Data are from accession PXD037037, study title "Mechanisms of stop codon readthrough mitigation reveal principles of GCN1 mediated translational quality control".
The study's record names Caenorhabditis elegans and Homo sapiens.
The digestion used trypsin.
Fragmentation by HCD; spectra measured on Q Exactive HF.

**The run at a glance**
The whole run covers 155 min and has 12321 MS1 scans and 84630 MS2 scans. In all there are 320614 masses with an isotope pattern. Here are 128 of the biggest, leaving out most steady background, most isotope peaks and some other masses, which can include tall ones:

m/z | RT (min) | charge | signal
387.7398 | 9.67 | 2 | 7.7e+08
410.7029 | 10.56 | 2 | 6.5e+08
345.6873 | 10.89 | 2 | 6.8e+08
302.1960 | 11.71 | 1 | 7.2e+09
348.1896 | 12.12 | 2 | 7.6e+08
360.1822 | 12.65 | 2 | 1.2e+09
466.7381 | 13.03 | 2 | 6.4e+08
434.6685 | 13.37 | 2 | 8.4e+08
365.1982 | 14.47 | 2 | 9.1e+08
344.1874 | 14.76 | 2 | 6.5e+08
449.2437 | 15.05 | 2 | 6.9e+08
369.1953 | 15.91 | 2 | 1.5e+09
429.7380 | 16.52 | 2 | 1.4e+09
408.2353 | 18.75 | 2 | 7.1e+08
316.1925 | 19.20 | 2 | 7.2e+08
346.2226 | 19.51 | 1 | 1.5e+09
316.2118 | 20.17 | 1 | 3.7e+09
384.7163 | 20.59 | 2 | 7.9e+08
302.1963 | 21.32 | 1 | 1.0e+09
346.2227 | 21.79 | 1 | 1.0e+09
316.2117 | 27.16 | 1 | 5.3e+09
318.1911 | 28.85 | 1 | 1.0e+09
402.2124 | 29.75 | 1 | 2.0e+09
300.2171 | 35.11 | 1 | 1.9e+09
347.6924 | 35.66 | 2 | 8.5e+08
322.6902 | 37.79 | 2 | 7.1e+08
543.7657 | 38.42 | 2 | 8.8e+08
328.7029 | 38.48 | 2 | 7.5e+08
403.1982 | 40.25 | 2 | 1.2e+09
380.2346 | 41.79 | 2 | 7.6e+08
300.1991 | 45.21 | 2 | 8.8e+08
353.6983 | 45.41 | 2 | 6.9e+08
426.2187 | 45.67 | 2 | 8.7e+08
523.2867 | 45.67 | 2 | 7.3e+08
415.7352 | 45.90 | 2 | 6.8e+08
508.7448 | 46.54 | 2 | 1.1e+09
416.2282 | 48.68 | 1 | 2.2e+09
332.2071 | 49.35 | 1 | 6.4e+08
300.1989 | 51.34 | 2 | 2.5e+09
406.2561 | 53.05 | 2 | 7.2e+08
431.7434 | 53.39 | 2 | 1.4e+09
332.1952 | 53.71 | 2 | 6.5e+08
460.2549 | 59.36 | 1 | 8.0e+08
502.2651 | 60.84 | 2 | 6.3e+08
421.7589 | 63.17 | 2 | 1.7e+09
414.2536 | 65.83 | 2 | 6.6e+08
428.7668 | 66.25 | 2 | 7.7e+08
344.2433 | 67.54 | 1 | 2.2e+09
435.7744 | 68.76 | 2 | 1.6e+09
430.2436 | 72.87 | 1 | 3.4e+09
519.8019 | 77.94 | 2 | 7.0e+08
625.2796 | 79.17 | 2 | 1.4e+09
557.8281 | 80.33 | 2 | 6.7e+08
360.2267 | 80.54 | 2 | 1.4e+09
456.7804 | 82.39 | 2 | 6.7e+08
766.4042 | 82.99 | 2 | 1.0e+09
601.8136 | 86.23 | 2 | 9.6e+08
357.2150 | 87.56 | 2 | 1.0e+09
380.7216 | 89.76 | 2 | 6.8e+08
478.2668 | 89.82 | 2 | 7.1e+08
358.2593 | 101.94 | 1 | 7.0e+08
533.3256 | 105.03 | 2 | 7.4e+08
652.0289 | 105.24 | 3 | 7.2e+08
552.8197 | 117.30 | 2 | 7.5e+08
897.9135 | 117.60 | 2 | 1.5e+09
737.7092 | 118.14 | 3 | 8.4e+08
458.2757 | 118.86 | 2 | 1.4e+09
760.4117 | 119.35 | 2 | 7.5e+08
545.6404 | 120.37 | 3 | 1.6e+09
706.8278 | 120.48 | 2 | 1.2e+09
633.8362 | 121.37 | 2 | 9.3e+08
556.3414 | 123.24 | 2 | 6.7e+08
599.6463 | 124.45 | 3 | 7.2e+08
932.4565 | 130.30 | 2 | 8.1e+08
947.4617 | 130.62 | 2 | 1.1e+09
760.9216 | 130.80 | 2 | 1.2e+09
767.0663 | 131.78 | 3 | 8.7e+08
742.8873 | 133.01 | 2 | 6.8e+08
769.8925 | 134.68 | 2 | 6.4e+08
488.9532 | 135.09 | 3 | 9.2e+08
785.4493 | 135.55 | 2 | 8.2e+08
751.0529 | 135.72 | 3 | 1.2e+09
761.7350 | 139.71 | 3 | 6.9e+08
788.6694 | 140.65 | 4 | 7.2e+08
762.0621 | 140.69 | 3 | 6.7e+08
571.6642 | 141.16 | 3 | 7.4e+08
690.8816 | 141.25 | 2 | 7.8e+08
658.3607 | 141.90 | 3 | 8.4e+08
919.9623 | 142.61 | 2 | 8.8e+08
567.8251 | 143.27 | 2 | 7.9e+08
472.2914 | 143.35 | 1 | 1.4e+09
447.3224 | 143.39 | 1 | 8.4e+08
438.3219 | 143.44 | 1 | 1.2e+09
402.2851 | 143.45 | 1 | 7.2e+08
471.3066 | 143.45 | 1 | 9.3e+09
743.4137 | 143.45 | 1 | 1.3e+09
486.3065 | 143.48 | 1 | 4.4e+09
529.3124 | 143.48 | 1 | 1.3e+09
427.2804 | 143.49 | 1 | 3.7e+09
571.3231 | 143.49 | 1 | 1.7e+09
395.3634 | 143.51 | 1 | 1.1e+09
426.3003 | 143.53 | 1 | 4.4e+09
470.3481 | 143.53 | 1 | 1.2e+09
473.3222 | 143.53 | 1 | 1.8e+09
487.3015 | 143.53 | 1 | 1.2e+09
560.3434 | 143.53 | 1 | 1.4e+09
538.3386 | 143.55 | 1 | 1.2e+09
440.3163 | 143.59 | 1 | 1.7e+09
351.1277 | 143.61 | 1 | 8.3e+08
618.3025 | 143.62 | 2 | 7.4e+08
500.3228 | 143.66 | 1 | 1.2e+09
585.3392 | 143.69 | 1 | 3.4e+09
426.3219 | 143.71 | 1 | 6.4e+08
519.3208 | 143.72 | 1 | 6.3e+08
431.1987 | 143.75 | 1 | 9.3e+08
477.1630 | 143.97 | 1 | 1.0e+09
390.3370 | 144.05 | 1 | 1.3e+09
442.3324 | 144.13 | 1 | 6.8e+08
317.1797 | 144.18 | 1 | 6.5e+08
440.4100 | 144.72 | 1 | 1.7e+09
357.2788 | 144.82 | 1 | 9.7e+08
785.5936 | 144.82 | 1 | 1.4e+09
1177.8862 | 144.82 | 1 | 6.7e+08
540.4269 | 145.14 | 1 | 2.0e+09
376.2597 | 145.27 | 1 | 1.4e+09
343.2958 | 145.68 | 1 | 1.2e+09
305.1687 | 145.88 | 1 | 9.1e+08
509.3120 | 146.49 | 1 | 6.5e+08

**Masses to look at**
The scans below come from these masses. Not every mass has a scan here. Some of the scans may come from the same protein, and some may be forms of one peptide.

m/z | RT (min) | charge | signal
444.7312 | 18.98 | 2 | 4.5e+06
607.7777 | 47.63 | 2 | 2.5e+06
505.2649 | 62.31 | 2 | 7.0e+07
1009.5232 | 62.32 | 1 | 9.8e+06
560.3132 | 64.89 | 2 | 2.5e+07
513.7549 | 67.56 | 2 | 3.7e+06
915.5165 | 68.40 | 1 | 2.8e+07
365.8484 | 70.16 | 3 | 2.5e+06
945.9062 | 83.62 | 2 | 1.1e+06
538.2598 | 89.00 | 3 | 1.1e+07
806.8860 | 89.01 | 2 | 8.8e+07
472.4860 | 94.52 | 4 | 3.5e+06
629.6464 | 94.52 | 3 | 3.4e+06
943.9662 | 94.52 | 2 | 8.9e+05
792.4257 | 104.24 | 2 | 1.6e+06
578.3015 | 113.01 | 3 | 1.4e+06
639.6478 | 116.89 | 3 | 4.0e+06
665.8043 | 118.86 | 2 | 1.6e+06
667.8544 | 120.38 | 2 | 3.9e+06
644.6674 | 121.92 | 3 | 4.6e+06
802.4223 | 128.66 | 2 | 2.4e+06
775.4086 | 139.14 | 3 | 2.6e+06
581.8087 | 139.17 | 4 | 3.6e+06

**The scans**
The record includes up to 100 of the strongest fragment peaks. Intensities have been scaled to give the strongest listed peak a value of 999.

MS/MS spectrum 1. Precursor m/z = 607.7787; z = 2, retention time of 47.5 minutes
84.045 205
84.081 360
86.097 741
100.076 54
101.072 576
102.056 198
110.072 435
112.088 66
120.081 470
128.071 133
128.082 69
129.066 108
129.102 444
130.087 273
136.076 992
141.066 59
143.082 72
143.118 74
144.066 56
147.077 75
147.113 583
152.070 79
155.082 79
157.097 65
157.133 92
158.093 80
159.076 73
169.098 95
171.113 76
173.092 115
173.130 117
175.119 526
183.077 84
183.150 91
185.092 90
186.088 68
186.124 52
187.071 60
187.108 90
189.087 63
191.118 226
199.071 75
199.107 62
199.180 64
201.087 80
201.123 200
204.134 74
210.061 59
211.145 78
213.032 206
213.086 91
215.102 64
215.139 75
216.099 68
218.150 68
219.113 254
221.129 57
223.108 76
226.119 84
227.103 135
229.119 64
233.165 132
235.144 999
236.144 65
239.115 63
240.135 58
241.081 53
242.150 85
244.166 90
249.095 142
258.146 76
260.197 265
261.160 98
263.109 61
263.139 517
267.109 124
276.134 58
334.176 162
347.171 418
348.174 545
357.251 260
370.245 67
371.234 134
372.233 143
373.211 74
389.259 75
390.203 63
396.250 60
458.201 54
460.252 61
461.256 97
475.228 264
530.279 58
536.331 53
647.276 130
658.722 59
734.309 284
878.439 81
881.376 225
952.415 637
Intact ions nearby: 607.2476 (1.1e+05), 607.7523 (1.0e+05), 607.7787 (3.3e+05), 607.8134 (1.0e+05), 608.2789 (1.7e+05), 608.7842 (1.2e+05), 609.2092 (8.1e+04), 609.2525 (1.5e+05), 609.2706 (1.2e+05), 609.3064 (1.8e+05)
Peak labels: y1 +R at 175.119 | y3 +GD at 347.171 | y4 +Q at 475.228 | y6 +GD at 647.276 | y7 +S at 734.309 | y8 +F at 881.376 | y9 +A at 952.415 | b2 +YV at 263.139 | b3 +A at 334.176 | y1-17 at 158.093 | y4-17 at 458.201 | a2 at 235.144 | Imm-Q-17 at 84.045 | Imm-Q at 101.072 | Imm-R-17 at 112.088 | Imm-F at 120.081 | Imm-Y at 136.076
Proposed peptide: YVAFSGDQGDR [near certain]
Protein: Heat shock 70 kDa protein C (hsp-3, P27420)

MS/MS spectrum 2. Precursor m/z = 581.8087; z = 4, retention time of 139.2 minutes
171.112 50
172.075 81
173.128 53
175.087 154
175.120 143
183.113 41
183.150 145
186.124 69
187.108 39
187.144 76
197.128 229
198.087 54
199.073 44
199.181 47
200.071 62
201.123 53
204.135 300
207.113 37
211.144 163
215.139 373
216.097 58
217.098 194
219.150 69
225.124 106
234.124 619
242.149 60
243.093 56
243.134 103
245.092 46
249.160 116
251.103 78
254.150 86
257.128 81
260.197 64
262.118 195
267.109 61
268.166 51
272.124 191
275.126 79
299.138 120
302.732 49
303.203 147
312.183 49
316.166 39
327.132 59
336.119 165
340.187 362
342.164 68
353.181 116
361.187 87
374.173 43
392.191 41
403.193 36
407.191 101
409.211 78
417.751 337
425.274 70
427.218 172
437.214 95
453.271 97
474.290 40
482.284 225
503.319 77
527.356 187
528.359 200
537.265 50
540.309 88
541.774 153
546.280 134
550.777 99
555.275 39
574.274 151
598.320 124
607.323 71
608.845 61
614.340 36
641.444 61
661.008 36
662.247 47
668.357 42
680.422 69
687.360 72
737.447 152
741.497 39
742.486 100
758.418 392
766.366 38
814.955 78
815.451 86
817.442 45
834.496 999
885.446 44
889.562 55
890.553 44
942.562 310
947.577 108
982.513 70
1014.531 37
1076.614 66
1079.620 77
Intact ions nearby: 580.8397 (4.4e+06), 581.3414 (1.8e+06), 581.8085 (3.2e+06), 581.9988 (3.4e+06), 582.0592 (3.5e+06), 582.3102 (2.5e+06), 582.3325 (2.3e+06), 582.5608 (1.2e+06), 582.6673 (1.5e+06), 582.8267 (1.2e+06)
Peak labels: y2 +GK at 204.135 | y3 +V at 303.203 | y5 +SL at 503.319 | y9 at 942.562 | y10 +H at 1079.620 | y10(2+) at 540.309 | y11(2+) +H at 608.845 | y14(2+) +GLE at 758.418 | y15(2+) +I at 814.955 | y18(2+) +GDY at 982.513 | b2 +NF at 262.118 | b3 +V at 361.187 | y2-18 at 186.124 | y2-17 at 187.108 | b2-17 at 245.092 | a2 at 234.124 | int(VGD) at 272.124 | int(GDY) at 336.119 | int(GLEH) at 437.214 | y15(2+) iso1 at 815.451
Proposed peptide: NFVGDYIGLEHHPTLQSLVGK [near certain]
Protein: Unconventional myosin-Ie (hum-1, Q19901)

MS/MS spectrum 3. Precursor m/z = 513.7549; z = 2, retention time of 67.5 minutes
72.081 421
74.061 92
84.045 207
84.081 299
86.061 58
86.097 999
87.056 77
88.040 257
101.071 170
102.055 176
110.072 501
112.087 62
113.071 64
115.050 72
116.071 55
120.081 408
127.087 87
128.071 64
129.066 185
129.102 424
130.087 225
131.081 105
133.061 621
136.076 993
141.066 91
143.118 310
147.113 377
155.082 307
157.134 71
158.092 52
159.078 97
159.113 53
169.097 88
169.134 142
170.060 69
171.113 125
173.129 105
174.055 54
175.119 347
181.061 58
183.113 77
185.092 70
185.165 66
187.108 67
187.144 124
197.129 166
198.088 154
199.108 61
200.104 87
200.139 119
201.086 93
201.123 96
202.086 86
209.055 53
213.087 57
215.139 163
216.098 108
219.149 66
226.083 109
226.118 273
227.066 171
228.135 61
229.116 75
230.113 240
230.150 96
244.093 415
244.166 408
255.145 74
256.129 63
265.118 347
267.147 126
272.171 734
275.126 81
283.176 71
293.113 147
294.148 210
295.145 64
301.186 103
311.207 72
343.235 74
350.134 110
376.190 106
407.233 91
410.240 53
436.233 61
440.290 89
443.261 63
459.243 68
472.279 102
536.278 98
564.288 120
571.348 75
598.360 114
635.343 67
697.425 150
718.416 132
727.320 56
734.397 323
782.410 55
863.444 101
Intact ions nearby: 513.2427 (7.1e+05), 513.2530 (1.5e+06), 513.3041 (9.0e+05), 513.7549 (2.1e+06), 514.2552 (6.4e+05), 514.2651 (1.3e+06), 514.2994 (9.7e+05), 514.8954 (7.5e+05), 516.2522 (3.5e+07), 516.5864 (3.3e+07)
Peak labels: y1 +K at 147.113 | y2 +M[+15.9949] at 294.148 | y3 +I at 407.233 | y4 +E at 536.278 | y5 +V at 635.343 | y6 +F at 782.410 | b2 +DQ at 244.093 | y1-18 at 129.102 | y1-17 at 130.087 | y2-64 at 230.150 | y3-64 at 343.235 | y4-64 at 472.279 | y5-64 at 571.348 | y6-64 at 718.416 | b2-18 at 226.083 | b2-17 at 227.066 | a1 at 88.040 | a2 at 216.098 | Imm-V at 72.081 | Imm-E-18 at 84.045 | Imm-K-17 at 84.081 | Imm-L/I at 86.097 | Imm-Q at 101.071 | Imm-E at 102.055 | Imm-F at 120.081
Proposed peptide: DQFVEIM[+15.9949]K selected as M+1 [very likely]
Protein: Metallo-beta-lactamase domain-containing protein (ethe-1, O17636)

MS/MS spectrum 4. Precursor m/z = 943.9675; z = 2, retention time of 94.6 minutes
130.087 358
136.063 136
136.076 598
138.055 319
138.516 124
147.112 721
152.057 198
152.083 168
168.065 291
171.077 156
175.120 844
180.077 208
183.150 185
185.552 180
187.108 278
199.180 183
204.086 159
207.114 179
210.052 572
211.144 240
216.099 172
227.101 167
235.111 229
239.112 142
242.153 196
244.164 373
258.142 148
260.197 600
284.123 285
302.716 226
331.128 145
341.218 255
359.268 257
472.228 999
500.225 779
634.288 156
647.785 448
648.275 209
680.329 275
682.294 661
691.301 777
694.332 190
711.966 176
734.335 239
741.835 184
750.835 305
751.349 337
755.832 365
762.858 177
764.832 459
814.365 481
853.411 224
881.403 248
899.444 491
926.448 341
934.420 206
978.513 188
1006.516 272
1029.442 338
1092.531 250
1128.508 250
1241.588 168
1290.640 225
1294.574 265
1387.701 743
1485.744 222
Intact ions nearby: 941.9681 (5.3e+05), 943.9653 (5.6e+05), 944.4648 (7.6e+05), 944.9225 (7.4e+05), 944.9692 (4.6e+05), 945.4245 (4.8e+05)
Peak labels: y1 +K at 147.112 | y2 +I at 260.197 | y3 +V at 359.268 | y10 at 1006.516 | y12 +HF at 1290.640 | y13 +P at 1387.701 | b2 +SF at 235.111 | b5 +AGH at 500.225 | b7 +PH at 734.335 | b8 +F at 881.403 | b13 at 1294.574 | b13(2+) at 647.785 | b14(2+) +S at 691.301 | b15(2+) +F at 764.832 | b16(2+) +V at 814.365 | y1-17 at 130.087 | b14-18(2+) at 682.294 | b15-18(2+) at 755.832 | a2 at 207.114 | a5 at 472.228 | a8 at 853.411
Proposed peptide: SFAGHPHFGPGSDSFVIK [near certain]
Protein: Unconventional myosin-Ie (hum-1, Q19901)

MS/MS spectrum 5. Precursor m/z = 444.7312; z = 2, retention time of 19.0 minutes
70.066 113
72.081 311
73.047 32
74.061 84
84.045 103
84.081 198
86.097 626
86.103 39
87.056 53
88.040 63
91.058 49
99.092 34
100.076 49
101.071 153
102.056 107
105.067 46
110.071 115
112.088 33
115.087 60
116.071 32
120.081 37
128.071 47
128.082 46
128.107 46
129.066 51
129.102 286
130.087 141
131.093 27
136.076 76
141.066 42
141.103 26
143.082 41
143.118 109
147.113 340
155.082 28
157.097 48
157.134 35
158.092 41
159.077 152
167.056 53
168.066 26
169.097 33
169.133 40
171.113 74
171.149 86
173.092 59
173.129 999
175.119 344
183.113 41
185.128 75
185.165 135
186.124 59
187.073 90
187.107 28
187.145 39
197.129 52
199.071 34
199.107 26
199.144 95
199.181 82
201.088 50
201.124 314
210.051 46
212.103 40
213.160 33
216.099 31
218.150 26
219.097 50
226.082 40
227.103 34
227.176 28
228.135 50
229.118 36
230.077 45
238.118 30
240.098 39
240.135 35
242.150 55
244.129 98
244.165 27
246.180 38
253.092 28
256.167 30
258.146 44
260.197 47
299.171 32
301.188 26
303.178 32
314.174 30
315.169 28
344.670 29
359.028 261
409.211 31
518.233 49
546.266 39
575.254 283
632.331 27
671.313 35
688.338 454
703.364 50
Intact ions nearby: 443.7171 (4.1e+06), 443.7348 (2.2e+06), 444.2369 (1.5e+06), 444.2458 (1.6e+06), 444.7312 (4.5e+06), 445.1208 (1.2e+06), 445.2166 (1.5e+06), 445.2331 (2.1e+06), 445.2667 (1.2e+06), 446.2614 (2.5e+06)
Peak labels: y1 +R at 175.119 | y4 +NND at 518.233 | y5 +G at 575.254 | y6 +L at 688.338 | y6(2+) at 344.670 | b2 +TV at 201.124 | y1-17 at 158.092 | y6-17 at 671.313 | b2-18 at 183.113 | a1 at 74.061 | a2 at 173.129 | Imm-V at 72.081 | Imm-L/I at 86.097 | Imm-N at 87.056 | Imm-D at 88.040 | Imm-R-17 at 112.088
Proposed peptide: TVLGNNDR [very likely]
Protein: K Homology domain-containing protein (imph-1, K8FE02)

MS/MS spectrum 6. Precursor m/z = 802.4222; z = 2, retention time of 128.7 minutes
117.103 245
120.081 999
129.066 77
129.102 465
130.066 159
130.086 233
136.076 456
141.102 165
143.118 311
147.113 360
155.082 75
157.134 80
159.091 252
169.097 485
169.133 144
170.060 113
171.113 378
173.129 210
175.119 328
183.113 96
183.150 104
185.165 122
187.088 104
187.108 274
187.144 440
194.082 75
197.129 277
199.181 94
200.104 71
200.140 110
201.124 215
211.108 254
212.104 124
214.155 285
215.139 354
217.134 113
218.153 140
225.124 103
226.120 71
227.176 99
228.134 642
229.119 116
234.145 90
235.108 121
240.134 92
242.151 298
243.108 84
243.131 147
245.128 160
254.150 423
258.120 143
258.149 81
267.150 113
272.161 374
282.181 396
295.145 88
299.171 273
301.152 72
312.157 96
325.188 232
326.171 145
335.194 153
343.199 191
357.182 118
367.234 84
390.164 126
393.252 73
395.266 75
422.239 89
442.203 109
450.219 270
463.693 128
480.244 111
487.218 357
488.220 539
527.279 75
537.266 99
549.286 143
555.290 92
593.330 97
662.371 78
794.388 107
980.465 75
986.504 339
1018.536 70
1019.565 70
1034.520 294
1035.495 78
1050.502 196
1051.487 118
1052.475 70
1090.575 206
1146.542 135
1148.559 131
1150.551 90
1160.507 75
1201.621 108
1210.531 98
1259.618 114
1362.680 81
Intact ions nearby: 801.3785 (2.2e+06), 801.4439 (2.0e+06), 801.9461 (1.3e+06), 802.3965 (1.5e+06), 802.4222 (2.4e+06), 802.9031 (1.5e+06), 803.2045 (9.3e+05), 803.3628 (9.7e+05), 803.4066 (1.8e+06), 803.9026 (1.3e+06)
Peak labels: y1 +K at 147.113 | y2 +A at 218.153 | y4 +FD at 480.244 | y5 +I at 593.330 | y9 at 1034.520 | y10 +N at 1148.559 | y12 +TI at 1362.680 | b2 +QL at 242.151 | b3 +T at 343.199 | y1-18 at 129.102 | y1-17 at 130.086 | y2-18 at 200.140 | y2-17 at 201.124 | b2-17 at 225.124 | b3-18 at 325.188 | b3-17 at 326.171 | a2 at 214.155 | Imm-F at 120.081
Proposed peptide: QLTINPENTIFDAK [near certain]
Protein: Heat shock 70 kDa protein C (hsp-3, P27420) (or a close relative)

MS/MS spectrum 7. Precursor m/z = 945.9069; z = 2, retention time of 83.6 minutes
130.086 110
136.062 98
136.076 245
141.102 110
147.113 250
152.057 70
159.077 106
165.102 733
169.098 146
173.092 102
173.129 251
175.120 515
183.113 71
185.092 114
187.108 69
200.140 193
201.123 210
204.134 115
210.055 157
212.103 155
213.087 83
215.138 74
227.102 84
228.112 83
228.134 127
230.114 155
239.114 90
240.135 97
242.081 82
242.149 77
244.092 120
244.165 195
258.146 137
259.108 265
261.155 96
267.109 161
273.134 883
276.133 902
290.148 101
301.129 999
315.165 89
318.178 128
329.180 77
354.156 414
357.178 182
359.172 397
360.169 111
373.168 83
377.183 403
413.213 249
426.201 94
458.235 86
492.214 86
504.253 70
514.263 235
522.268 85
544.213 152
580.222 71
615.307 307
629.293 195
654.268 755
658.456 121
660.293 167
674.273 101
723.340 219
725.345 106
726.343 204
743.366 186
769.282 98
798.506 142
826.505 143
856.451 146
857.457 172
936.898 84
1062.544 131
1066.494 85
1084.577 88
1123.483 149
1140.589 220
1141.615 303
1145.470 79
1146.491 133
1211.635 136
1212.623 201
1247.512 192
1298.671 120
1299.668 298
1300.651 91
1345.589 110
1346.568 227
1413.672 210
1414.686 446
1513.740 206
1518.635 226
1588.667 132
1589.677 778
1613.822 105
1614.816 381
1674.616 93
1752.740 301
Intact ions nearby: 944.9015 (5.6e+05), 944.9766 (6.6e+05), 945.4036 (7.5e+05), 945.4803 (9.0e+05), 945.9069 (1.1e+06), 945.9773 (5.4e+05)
Peak labels: y1 +R at 175.120 | y2 +D at 290.148 | y5 +GFC[+57.0215] at 654.268 | y6 +D at 769.282 | y9 +YNV at 1145.470 | y11 +VT at 1345.589 | y14 +AGD at 1588.667 | b2 +HY at 301.129 | b5 +AGD at 544.213 | y4-17 at 580.222 | b3-18 at 354.156 | a2 at 273.134 | int(AGD) at 244.092 | int(YNV) at 377.183 | Imm-Y at 136.076 | y14 iso1 at 1589.677
Proposed peptide: HYAGDVTYNVDGFC[+57.0215]DR selected as M+2 [very likely]
Protein: Unconventional myosin-Ie (hum-1, Q19901)

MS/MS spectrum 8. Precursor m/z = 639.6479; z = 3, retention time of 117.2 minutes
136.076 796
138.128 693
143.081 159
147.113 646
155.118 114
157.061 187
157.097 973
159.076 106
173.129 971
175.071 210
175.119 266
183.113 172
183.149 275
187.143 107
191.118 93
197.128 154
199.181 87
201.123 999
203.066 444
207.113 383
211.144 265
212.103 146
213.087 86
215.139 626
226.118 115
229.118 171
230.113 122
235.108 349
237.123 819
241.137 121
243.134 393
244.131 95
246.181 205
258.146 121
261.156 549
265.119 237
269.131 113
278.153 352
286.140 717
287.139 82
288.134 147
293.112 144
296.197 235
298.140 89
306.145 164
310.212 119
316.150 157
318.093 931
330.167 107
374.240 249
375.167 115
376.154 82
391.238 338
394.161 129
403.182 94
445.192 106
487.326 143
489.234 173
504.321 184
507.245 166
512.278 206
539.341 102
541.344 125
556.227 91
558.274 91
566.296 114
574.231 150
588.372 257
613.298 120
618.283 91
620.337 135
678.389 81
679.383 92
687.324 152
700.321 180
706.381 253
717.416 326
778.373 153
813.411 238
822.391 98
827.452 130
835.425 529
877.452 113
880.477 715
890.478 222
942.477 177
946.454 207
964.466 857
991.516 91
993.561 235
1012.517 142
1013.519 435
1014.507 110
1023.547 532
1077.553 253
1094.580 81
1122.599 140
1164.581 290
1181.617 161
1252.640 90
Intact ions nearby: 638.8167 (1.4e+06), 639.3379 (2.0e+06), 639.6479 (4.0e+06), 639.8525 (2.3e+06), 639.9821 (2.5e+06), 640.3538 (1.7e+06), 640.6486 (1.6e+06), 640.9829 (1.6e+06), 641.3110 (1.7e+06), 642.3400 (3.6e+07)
Peak labels: y1 +K at 147.113 | y2 +V at 246.181 | y5 +HDD at 613.298 | y6 +S at 700.321 | y7 +L at 813.411 | y9 +PI at 1023.547 | y9(2+) at 512.278 | y10 +A at 1094.580 | y11 +S at 1181.617 | b2 +SD at 203.066 | b3 +D at 318.093 | y10-17 at 1077.553 | y11-17 at 1164.581 | a2 at 175.071
Proposed peptide: SDDISFASAPILSHDDVK [near certain]
Protein: RING-type E3 ubiquitin transferase (znf-598, A0A5K1ICF1)
Looks chimeric with: GVEIYETLINK/2 at m/z 639.85, with b2 at 157.097 | y2 at 261.156 | b3 at 286.140 | y3 at 374.240 | y4 at 487.326 | y5 at 588.372 | y6 at 717.416 | y7 at 880.477 | y8 at 993.561 | y9 at 1122.599

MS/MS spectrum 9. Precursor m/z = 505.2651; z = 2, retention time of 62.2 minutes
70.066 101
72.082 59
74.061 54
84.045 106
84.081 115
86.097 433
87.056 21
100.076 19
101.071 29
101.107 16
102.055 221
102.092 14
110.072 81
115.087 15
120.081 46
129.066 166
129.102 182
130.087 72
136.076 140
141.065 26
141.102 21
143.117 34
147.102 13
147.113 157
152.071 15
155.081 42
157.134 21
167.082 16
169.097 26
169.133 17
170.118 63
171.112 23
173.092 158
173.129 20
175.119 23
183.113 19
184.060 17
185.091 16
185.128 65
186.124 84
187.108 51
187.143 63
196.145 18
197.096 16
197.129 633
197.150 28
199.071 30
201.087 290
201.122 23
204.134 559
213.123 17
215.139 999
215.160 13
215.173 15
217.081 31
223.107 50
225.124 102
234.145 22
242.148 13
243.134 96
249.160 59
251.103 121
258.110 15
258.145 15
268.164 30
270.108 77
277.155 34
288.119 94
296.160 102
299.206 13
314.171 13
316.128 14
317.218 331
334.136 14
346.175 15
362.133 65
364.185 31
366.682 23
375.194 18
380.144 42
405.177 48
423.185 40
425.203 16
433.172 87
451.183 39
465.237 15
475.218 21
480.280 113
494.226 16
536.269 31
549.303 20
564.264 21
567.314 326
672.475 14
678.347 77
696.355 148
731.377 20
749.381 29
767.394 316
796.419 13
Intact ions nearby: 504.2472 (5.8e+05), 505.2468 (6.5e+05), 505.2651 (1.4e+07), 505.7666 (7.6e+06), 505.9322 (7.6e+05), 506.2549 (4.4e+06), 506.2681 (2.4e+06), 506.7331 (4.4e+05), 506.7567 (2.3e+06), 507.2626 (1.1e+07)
Peak labels: y1 +K at 147.113 | y2 +G at 204.134 | y3 +L at 317.218 | y4 +Y at 480.280 | y5 +S at 567.314 | y6 +E at 696.355 | y7 +A at 767.394 | b2 +EI at 243.134 | b3 +A at 314.171 | y1-18 at 129.102 | y1-17 at 130.087 | y2-18 at 186.124 | y2-17 at 187.108 | y3-18 at 299.206 | y5-18 at 549.303 | y6-18 at 678.347 | y7-18 at 749.381 | y7-18(2+) at 375.194 | b2-18 at 225.124 | b3-18 at 296.160 | b4-18 at 425.203 | a1 at 102.055 | a2 at 215.139 | int(LG-28) at 143.117 | int(IA-28) at 157.134 | int(LG) at 171.112 | int(AE-28) at 173.092 | int(IA) at 185.128 | int(ES-18) at 199.071 | int(AE) at 201.087 | int(ES) at 217.081 | int(SY-28) at 223.107 | int(YL-28) at 249.160 | int(SY) at 251.103 | int(AES-18) at 270.108 | int(YL) at 277.155 | int(AES) at 288.119 | int(SYL-18) at 346.175 | int(ESY-18) at 362.133 | int(SYL) at 364.185 | int(ESY) at 380.144 | int(AESY) at 451.183 | Imm-E-18 at 84.045 | Imm-K-17 at 84.081 | Imm-L/I at 86.097 | Imm-K at 101.107 | Imm-Y at 136.076
Proposed peptide: EIAESYLGK [near certain]
Protein: Heat shock 70 kDa protein C (hsp-3, P27420)

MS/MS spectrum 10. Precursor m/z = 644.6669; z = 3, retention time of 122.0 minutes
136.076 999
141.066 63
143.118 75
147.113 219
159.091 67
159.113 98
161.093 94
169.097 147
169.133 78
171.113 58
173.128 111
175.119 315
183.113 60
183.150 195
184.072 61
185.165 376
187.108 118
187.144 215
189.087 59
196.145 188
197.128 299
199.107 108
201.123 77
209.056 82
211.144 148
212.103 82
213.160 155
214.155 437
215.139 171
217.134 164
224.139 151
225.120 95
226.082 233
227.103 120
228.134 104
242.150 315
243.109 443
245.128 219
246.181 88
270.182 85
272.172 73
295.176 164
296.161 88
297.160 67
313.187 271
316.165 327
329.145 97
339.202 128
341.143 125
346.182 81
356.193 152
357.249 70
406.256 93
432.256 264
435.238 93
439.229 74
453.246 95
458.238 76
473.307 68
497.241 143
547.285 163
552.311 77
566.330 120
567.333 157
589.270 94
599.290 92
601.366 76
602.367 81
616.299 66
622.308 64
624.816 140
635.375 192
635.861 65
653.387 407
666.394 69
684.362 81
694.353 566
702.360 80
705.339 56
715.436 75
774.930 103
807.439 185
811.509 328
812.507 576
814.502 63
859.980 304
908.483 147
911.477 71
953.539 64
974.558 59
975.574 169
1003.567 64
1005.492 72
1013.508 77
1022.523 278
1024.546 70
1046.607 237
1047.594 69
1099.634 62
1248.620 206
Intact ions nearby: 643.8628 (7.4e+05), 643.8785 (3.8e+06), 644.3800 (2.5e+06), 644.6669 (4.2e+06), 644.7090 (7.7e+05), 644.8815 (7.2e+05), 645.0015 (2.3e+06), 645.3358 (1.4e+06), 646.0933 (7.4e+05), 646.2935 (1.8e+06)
Peak labels: y1 +R at 175.119 | y3 +AK[+58.0055] at 432.256 | y4 +D at 547.285 | y5 +F at 694.353 | y6 +I at 807.439 | y7 +T at 908.483 | y8 +N at 1022.523 | y10 +PE at 1248.620 | y10(2+) at 624.816 | b2 +NQ at 243.109 | b3 +L at 356.193 | b6 +TIN at 684.362 | y8-17 at 1005.492 | y10-17(2+) at 616.299 | b2-17 at 226.082 | b4-18 at 439.229 | b5-18 at 552.311 | int(NPE) at 341.143
Proposed peptide: NQLTINPENTIFDAK[+58.0055]R [likely]
Protein: Heat shock 70 kDa protein C (hsp-3, P27420) (or a close relative), if the peptide is right

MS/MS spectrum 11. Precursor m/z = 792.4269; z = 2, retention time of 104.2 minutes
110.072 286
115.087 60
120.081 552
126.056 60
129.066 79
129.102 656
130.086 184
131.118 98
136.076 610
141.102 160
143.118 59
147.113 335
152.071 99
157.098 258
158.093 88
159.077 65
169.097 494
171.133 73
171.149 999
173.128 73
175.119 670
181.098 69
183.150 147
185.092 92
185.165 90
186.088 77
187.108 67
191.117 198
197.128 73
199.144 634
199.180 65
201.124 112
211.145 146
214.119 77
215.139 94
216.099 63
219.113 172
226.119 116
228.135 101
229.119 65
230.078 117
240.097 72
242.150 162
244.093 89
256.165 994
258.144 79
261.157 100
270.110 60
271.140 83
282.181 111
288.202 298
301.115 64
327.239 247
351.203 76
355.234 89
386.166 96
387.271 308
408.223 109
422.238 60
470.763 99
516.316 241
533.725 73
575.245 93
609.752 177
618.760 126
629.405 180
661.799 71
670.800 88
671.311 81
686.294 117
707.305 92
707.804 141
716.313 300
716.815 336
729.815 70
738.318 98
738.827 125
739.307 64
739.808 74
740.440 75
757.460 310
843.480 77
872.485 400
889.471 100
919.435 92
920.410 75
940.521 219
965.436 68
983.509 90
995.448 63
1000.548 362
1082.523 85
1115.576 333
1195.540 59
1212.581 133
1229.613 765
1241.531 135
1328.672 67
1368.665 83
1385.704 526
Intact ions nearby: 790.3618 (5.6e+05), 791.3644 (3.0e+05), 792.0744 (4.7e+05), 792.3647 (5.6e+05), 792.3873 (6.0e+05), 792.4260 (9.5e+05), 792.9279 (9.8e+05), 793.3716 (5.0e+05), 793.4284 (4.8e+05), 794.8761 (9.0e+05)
Peak labels: y1 +R at 175.119 | y2 +L at 288.202 | y3 +V at 387.271 | y4 +E at 516.316 | y5 +L at 629.405 | y6 +Q at 757.460 | y7 +D at 872.485 | y8 +Q at 1000.548 | y9 +D at 1115.576 | y10 +N at 1229.613 | y11 +V at 1328.672 | y12 +G at 1385.704 | b2 +VV at 199.144 | b3 +G at 256.165 | b4 +V at 355.234 | y1-17 at 158.093 | y6-17 at 740.440 | y8-17 at 983.509 | y10-17 at 1212.581 | y12-17 at 1368.665 | a2 at 171.149 | a4 at 327.239 | int(VG-28) at 129.102 | int(VG) at 157.098 | int(EV-28) at 201.124 | int(VN) at 214.119 | int(DQ-28) at 216.099 | int(EV) at 229.119 | int(ND) at 230.078 | int(QL) at 242.150 | int(DQ) at 244.093 | int(GVN) at 271.140 | int(GVND) at 386.166
Proposed peptide: VVGVNDQDQLEVLR [near certain]
Protein: Unconventional myosin-Ie (hum-1, Q19901)

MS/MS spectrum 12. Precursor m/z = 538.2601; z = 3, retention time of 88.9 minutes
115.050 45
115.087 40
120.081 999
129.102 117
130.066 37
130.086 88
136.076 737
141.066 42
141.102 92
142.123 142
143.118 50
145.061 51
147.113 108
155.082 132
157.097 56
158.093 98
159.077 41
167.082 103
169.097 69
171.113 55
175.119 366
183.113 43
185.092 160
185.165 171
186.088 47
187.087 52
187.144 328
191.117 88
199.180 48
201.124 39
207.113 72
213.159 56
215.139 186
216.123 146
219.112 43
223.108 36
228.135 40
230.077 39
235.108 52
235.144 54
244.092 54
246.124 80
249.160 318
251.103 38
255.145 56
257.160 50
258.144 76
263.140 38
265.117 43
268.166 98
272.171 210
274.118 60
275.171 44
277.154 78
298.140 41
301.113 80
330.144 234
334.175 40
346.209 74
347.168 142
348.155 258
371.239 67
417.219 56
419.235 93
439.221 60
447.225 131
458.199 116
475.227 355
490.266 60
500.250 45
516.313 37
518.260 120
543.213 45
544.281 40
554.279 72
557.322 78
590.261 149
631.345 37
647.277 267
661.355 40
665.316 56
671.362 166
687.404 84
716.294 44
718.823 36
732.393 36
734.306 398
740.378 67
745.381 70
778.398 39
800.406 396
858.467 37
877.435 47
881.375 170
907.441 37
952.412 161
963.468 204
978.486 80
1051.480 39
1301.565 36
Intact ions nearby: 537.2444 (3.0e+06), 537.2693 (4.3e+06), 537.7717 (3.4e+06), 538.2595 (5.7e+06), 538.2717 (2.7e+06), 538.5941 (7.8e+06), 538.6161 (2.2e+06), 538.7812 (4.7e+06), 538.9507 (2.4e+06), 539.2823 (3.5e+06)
Compared with scan 1, the neutral mass is about 398.22 Da heavier. Recurring here: that scan's y1, y3, y4, y6, y7, y8 and y9. Shifted by that mass: that scan's b2 to 661.355 (b6 here), b3 to 732.393 (b7 here).
Peak labels: y1 +R at 175.119 | y3 +GD at 347.168 | y4 +Q at 475.227 | y6 +GD at 647.277 | y7 +S at 734.306 | y8 +F at 881.375 | y9 +A at 952.412 | y10 +V at 1051.480 | y12 +SY at 1301.565 | b2 +IT at 215.139 | b6 at 661.355 | b7 +A at 732.393 | y1-17 at 158.093 | y3-17 at 330.144 | y4-17 at 458.199 | y7-18 at 716.294 | b5-18 at 544.281 | a2 at 187.144 | int(VA-28) at 143.118 | int(SG) at 145.061 | int(PS-28) at 157.097 | int(PS-18) at 167.082 | int(VA) at 171.113 | int(PS) at 185.092 | int(QG) at 186.088 | int(AF-28) at 191.117 | int(FS-28) at 207.113 | int(AF) at 219.112 | int(SY-28) at 223.108 | int(FS) at 235.108 | int(YV-28) at 235.144 | int(DQ) at 244.092 | int(SY) at 251.103 | int(YV) at 263.140 | int(GDQ) at 301.113 | int(YVA) at 334.175 | int(PSY) at 348.155 | int(PSYV) at 447.225 | int(PSYVA) at 518.260 | Imm-F at 120.081 | Imm-Y at 136.076
Proposed peptide: ITPSYVAFSGDQGDR [near certain]
Protein: Heat shock 70 kDa protein C (hsp-3, P27420)
Looks chimeric with: VIPGLYAAGEC[+57.0215]AAHSVHGANR/4 at m/z 538.27, with b2 at 213.159 | y4 at 417.219 | y5 at 554.279 | y7 at 740.378 | y8 at 877.435

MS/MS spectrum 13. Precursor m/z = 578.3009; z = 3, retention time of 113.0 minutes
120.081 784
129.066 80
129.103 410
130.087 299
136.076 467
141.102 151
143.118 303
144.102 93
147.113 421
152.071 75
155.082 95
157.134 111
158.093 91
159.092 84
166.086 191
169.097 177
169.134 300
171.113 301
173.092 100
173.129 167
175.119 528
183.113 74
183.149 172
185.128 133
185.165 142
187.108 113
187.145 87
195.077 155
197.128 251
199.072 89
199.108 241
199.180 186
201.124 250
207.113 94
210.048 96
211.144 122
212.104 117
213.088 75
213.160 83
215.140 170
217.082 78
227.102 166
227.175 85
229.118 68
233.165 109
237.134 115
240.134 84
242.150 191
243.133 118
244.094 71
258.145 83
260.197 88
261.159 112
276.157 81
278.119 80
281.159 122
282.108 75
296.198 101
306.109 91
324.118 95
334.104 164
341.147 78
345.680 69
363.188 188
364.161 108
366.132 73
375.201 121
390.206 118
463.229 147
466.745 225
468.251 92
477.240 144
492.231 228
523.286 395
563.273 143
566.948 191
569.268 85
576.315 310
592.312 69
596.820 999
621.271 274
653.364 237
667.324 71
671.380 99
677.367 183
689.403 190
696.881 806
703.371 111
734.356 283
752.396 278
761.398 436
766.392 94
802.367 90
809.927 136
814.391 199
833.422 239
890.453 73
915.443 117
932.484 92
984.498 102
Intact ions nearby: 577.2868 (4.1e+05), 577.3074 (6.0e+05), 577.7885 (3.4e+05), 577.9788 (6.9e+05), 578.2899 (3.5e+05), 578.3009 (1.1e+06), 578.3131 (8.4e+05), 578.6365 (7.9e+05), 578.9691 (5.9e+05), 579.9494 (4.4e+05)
Peak labels: y1 +R at 175.119 | y4(2+) +TRE at 281.159 | y5(2+) +E at 345.680 | y7 +LE at 932.484 | y7(2+) at 466.745 | y8(2+) +L at 523.286 | y9(2+) +F at 596.820 | y10(2+) +L at 653.364 | y11(2+) +S at 696.881 | y12(2+) +E at 761.398 | y13(2+) +P at 809.927 | b2 +NP at 212.104 | b3 +E at 341.147 | y1-17 at 158.093 | y6-17 at 802.367 | y12-18(2+) at 752.396 | b2-17 at 195.077 | b3-17 at 324.118 | Imm-F at 120.081
Proposed peptide: NPESLFLLEETRER [near certain]
Protein: Unconventional myosin-Ie (hum-1, Q19901)

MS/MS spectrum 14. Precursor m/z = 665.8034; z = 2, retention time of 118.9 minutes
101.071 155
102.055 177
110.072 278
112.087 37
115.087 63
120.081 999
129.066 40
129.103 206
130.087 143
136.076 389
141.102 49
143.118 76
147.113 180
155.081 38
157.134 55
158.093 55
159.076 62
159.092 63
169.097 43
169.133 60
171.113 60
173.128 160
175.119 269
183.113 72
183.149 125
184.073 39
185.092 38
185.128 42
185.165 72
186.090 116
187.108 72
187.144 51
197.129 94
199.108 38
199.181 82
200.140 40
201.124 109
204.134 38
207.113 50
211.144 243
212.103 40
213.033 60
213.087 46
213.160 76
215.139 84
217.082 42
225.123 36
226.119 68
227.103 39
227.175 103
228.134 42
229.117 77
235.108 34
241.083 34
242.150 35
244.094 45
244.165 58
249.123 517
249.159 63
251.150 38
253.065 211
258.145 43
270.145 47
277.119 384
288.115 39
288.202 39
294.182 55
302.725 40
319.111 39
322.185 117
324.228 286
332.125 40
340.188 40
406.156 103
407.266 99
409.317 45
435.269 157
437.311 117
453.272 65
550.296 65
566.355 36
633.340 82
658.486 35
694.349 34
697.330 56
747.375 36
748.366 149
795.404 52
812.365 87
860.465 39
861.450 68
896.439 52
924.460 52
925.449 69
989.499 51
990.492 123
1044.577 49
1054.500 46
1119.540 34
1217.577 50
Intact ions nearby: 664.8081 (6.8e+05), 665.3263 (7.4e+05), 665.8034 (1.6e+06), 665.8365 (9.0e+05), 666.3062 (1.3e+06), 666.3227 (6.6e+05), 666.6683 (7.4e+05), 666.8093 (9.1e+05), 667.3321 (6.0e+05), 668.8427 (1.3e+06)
Peak labels: y1 +R at 175.119 | y2 +F at 322.185 | y3 +L at 435.269 | y4 +D at 550.296 | y5 +M[+15.9949] at 697.330 | y6 +N[+0.9840] at 812.365 | y7 +L at 925.449 | y8 +E at 1054.500 | b2 +FE at 277.119 | b3 +E at 406.156 | y1-17 at 158.093 | y6-64 at 748.366 | y7-64 at 861.450 | y8-64 at 990.492 | a2 at 249.123 | Imm-E at 102.055 | Imm-R-17 at 112.087 | Imm-F at 120.081
Proposed peptide: FEELN[+0.9840]M[+15.9949]DLFR [near certain]
Protein: Heat shock 70 kDa protein C (hsp-3, P27420) (or a close relative)

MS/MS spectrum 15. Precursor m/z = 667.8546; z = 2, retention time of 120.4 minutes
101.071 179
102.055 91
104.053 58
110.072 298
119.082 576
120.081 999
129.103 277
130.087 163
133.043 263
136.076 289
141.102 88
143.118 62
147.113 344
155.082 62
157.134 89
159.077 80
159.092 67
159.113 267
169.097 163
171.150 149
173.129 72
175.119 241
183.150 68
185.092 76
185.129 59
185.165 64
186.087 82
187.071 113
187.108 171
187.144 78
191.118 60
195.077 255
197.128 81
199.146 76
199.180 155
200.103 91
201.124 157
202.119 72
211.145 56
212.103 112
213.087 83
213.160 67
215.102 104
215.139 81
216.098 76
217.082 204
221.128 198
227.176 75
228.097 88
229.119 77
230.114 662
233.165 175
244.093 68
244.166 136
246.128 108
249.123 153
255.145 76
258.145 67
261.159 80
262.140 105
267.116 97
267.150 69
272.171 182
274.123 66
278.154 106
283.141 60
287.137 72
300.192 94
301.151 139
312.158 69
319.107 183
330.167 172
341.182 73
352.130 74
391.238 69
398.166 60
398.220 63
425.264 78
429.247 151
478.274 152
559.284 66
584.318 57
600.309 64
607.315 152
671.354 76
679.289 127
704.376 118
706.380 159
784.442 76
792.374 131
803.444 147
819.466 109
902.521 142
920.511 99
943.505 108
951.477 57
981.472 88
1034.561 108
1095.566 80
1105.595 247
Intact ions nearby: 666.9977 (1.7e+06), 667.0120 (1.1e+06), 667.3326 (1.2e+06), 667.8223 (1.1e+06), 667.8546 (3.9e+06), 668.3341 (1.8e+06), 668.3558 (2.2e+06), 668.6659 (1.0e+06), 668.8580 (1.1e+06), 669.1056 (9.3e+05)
Peak labels: y1 +K at 147.113 | y2 +M at 278.154 | y3 +L at 391.238 | y4 +S at 478.274 | y5 +E at 607.315 | y6 +V at 706.380 | y7 +L at 819.466 | y8 +T at 920.511 | y9 +N at 1034.561 | y10 +A at 1105.595 | b2 +TQ at 230.114 | b3 +A at 301.151 | y1-18 at 129.103 | y1-17 at 130.087 | b2-18 at 212.103 | b2-17 at 213.087 | b3-18 at 283.141 | b4-17 at 398.166 | a2 at 202.119 | int(ANT) at 287.137 | int(ESL-18) at 312.158 | int(ESL) at 330.167 | Imm-Q at 101.071 | Imm-E at 102.055 | Imm-M at 104.053
Proposed peptide: TQANTLVESLMK [near certain]
Protein: Unconventional myosin-Ie (hum-1, Q19901)

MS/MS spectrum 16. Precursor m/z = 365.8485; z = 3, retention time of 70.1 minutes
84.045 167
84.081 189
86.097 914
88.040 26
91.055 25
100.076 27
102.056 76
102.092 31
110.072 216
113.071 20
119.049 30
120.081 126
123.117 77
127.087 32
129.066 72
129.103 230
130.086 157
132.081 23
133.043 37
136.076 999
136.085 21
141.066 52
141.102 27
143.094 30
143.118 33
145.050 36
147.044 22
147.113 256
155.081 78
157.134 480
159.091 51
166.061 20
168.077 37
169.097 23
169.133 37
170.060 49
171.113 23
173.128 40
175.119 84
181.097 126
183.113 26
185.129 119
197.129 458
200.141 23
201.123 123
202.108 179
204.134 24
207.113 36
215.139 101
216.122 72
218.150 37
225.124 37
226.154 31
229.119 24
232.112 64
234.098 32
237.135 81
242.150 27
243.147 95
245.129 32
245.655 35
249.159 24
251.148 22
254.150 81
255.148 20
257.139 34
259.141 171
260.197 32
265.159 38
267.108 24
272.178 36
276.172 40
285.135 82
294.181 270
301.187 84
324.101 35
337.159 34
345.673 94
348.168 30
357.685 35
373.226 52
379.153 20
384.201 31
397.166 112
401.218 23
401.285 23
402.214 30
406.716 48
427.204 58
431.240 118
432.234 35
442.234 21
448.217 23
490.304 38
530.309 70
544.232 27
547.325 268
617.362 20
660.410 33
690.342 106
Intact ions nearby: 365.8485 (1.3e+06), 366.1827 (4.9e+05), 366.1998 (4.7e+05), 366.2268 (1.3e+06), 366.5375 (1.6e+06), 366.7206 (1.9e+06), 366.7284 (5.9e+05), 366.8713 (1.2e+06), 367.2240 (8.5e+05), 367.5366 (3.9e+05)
Peak labels: y1 +K at 147.113 | y2 +F at 294.181 | y3 +H at 431.240 | y3(2+) at 216.122 | y4 +V at 530.309 | y5 +C[+57.0215] at 690.342 | y5(2+) at 345.673 | y6(2+) +Y at 427.204 | y1-18 at 129.103 | y1-17 at 130.086 | y2-18 at 276.172 | y5-17(2+) at 337.159 | b2-18 at 225.124 | a1 at 102.056 | a2 at 215.139 | int(VH) at 237.135 | int(HF-28) at 257.139 | int(HF) at 285.135 | int(YC[+57.0215]) at 324.101 | int(VHF) at 384.201 | int(C[+57.0215]VH) at 397.166 | int(C[+57.0215]VHF) at 544.232 | Imm-E-18 at 84.045 | Imm-K-17 at 84.081 | Imm-L/I at 86.097 | Imm-H at 110.072 | Imm-F at 120.081 | Imm-C(cam) at 133.043 | Imm-Y at 136.076
Proposed peptide: ELYC[+57.0215]VHFK [near certain]
Protein: Mortality factor related protein 1 (mrg-1, A7DTF0)

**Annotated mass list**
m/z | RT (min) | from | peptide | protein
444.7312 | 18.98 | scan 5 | TVLGNNDR | imph-1
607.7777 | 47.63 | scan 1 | YVAFSGDQGDR | hsp-3
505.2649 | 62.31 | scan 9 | EIAESYLGK | hsp-3
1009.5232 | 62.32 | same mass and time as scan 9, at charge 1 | EIAESYLGK | hsp-3
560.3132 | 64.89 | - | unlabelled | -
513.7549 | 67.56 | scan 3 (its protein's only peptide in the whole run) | DQFVEIM[+15.9949]K selected as M+1 | ethe-1 (rests on one peptide)
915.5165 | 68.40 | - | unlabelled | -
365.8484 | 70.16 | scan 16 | ELYC[+57.0215]VHFK | mrg-1
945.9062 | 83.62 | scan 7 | HYAGDVTYNVDGFC[+57.0215]DR selected as M+2 | hum-1
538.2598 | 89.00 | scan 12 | ITPSYVAFSGDQGDR | hsp-3
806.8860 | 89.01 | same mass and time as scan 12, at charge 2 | ITPSYVAFSGDQGDR | hsp-3
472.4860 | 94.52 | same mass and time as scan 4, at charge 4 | SFAGHPHFGPGSDSFVIK | hum-1
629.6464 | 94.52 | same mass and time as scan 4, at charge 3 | SFAGHPHFGPGSDSFVIK | hum-1
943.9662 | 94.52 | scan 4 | SFAGHPHFGPGSDSFVIK | hum-1
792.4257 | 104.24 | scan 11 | VVGVNDQDQLEVLR | hum-1
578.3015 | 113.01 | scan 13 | NPESLFLLEETRER | hum-1
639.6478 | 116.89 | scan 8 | SDDISFASAPILSHDDVK | znf-598
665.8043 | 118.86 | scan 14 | FEELN[+0.9840]M[+15.9949]DLFR | hsp-3 (or a close relative)
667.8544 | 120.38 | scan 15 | TQANTLVESLMK | hum-1
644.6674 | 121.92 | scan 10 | NQLTINPENTIFDAK[+58.0055]R (uncertain) | hsp-3 (or a close relative), if the peptide is right
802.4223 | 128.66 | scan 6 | QLTINPENTIFDAK | hsp-3 (or a close relative)
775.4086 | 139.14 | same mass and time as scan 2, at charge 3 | NFVGDYIGLEHHPTLQSLVGK | hum-1
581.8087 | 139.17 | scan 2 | NFVGDYIGLEHHPTLQSLVGK | hum-1

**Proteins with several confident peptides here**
- Scans 1, 6, 9, 12 and 14: 5 peptides of Heat shock 70 kDa protein C (hsp-3, P27420). These scans cover residues 66-80, 89-102, 160-168 and 332-341 of its 661 residues. 2 of the peptides could also come from a close relative. Scan 10 may belong here too.
- Scans 2, 4, 7, 11, 13 and 15: 6 peptides of Unconventional myosin-Ie (hum-1, Q19901). These scans cover residues 259-272, 486-519, 565-576, 678-691 and 738-758 of its 1100 residues.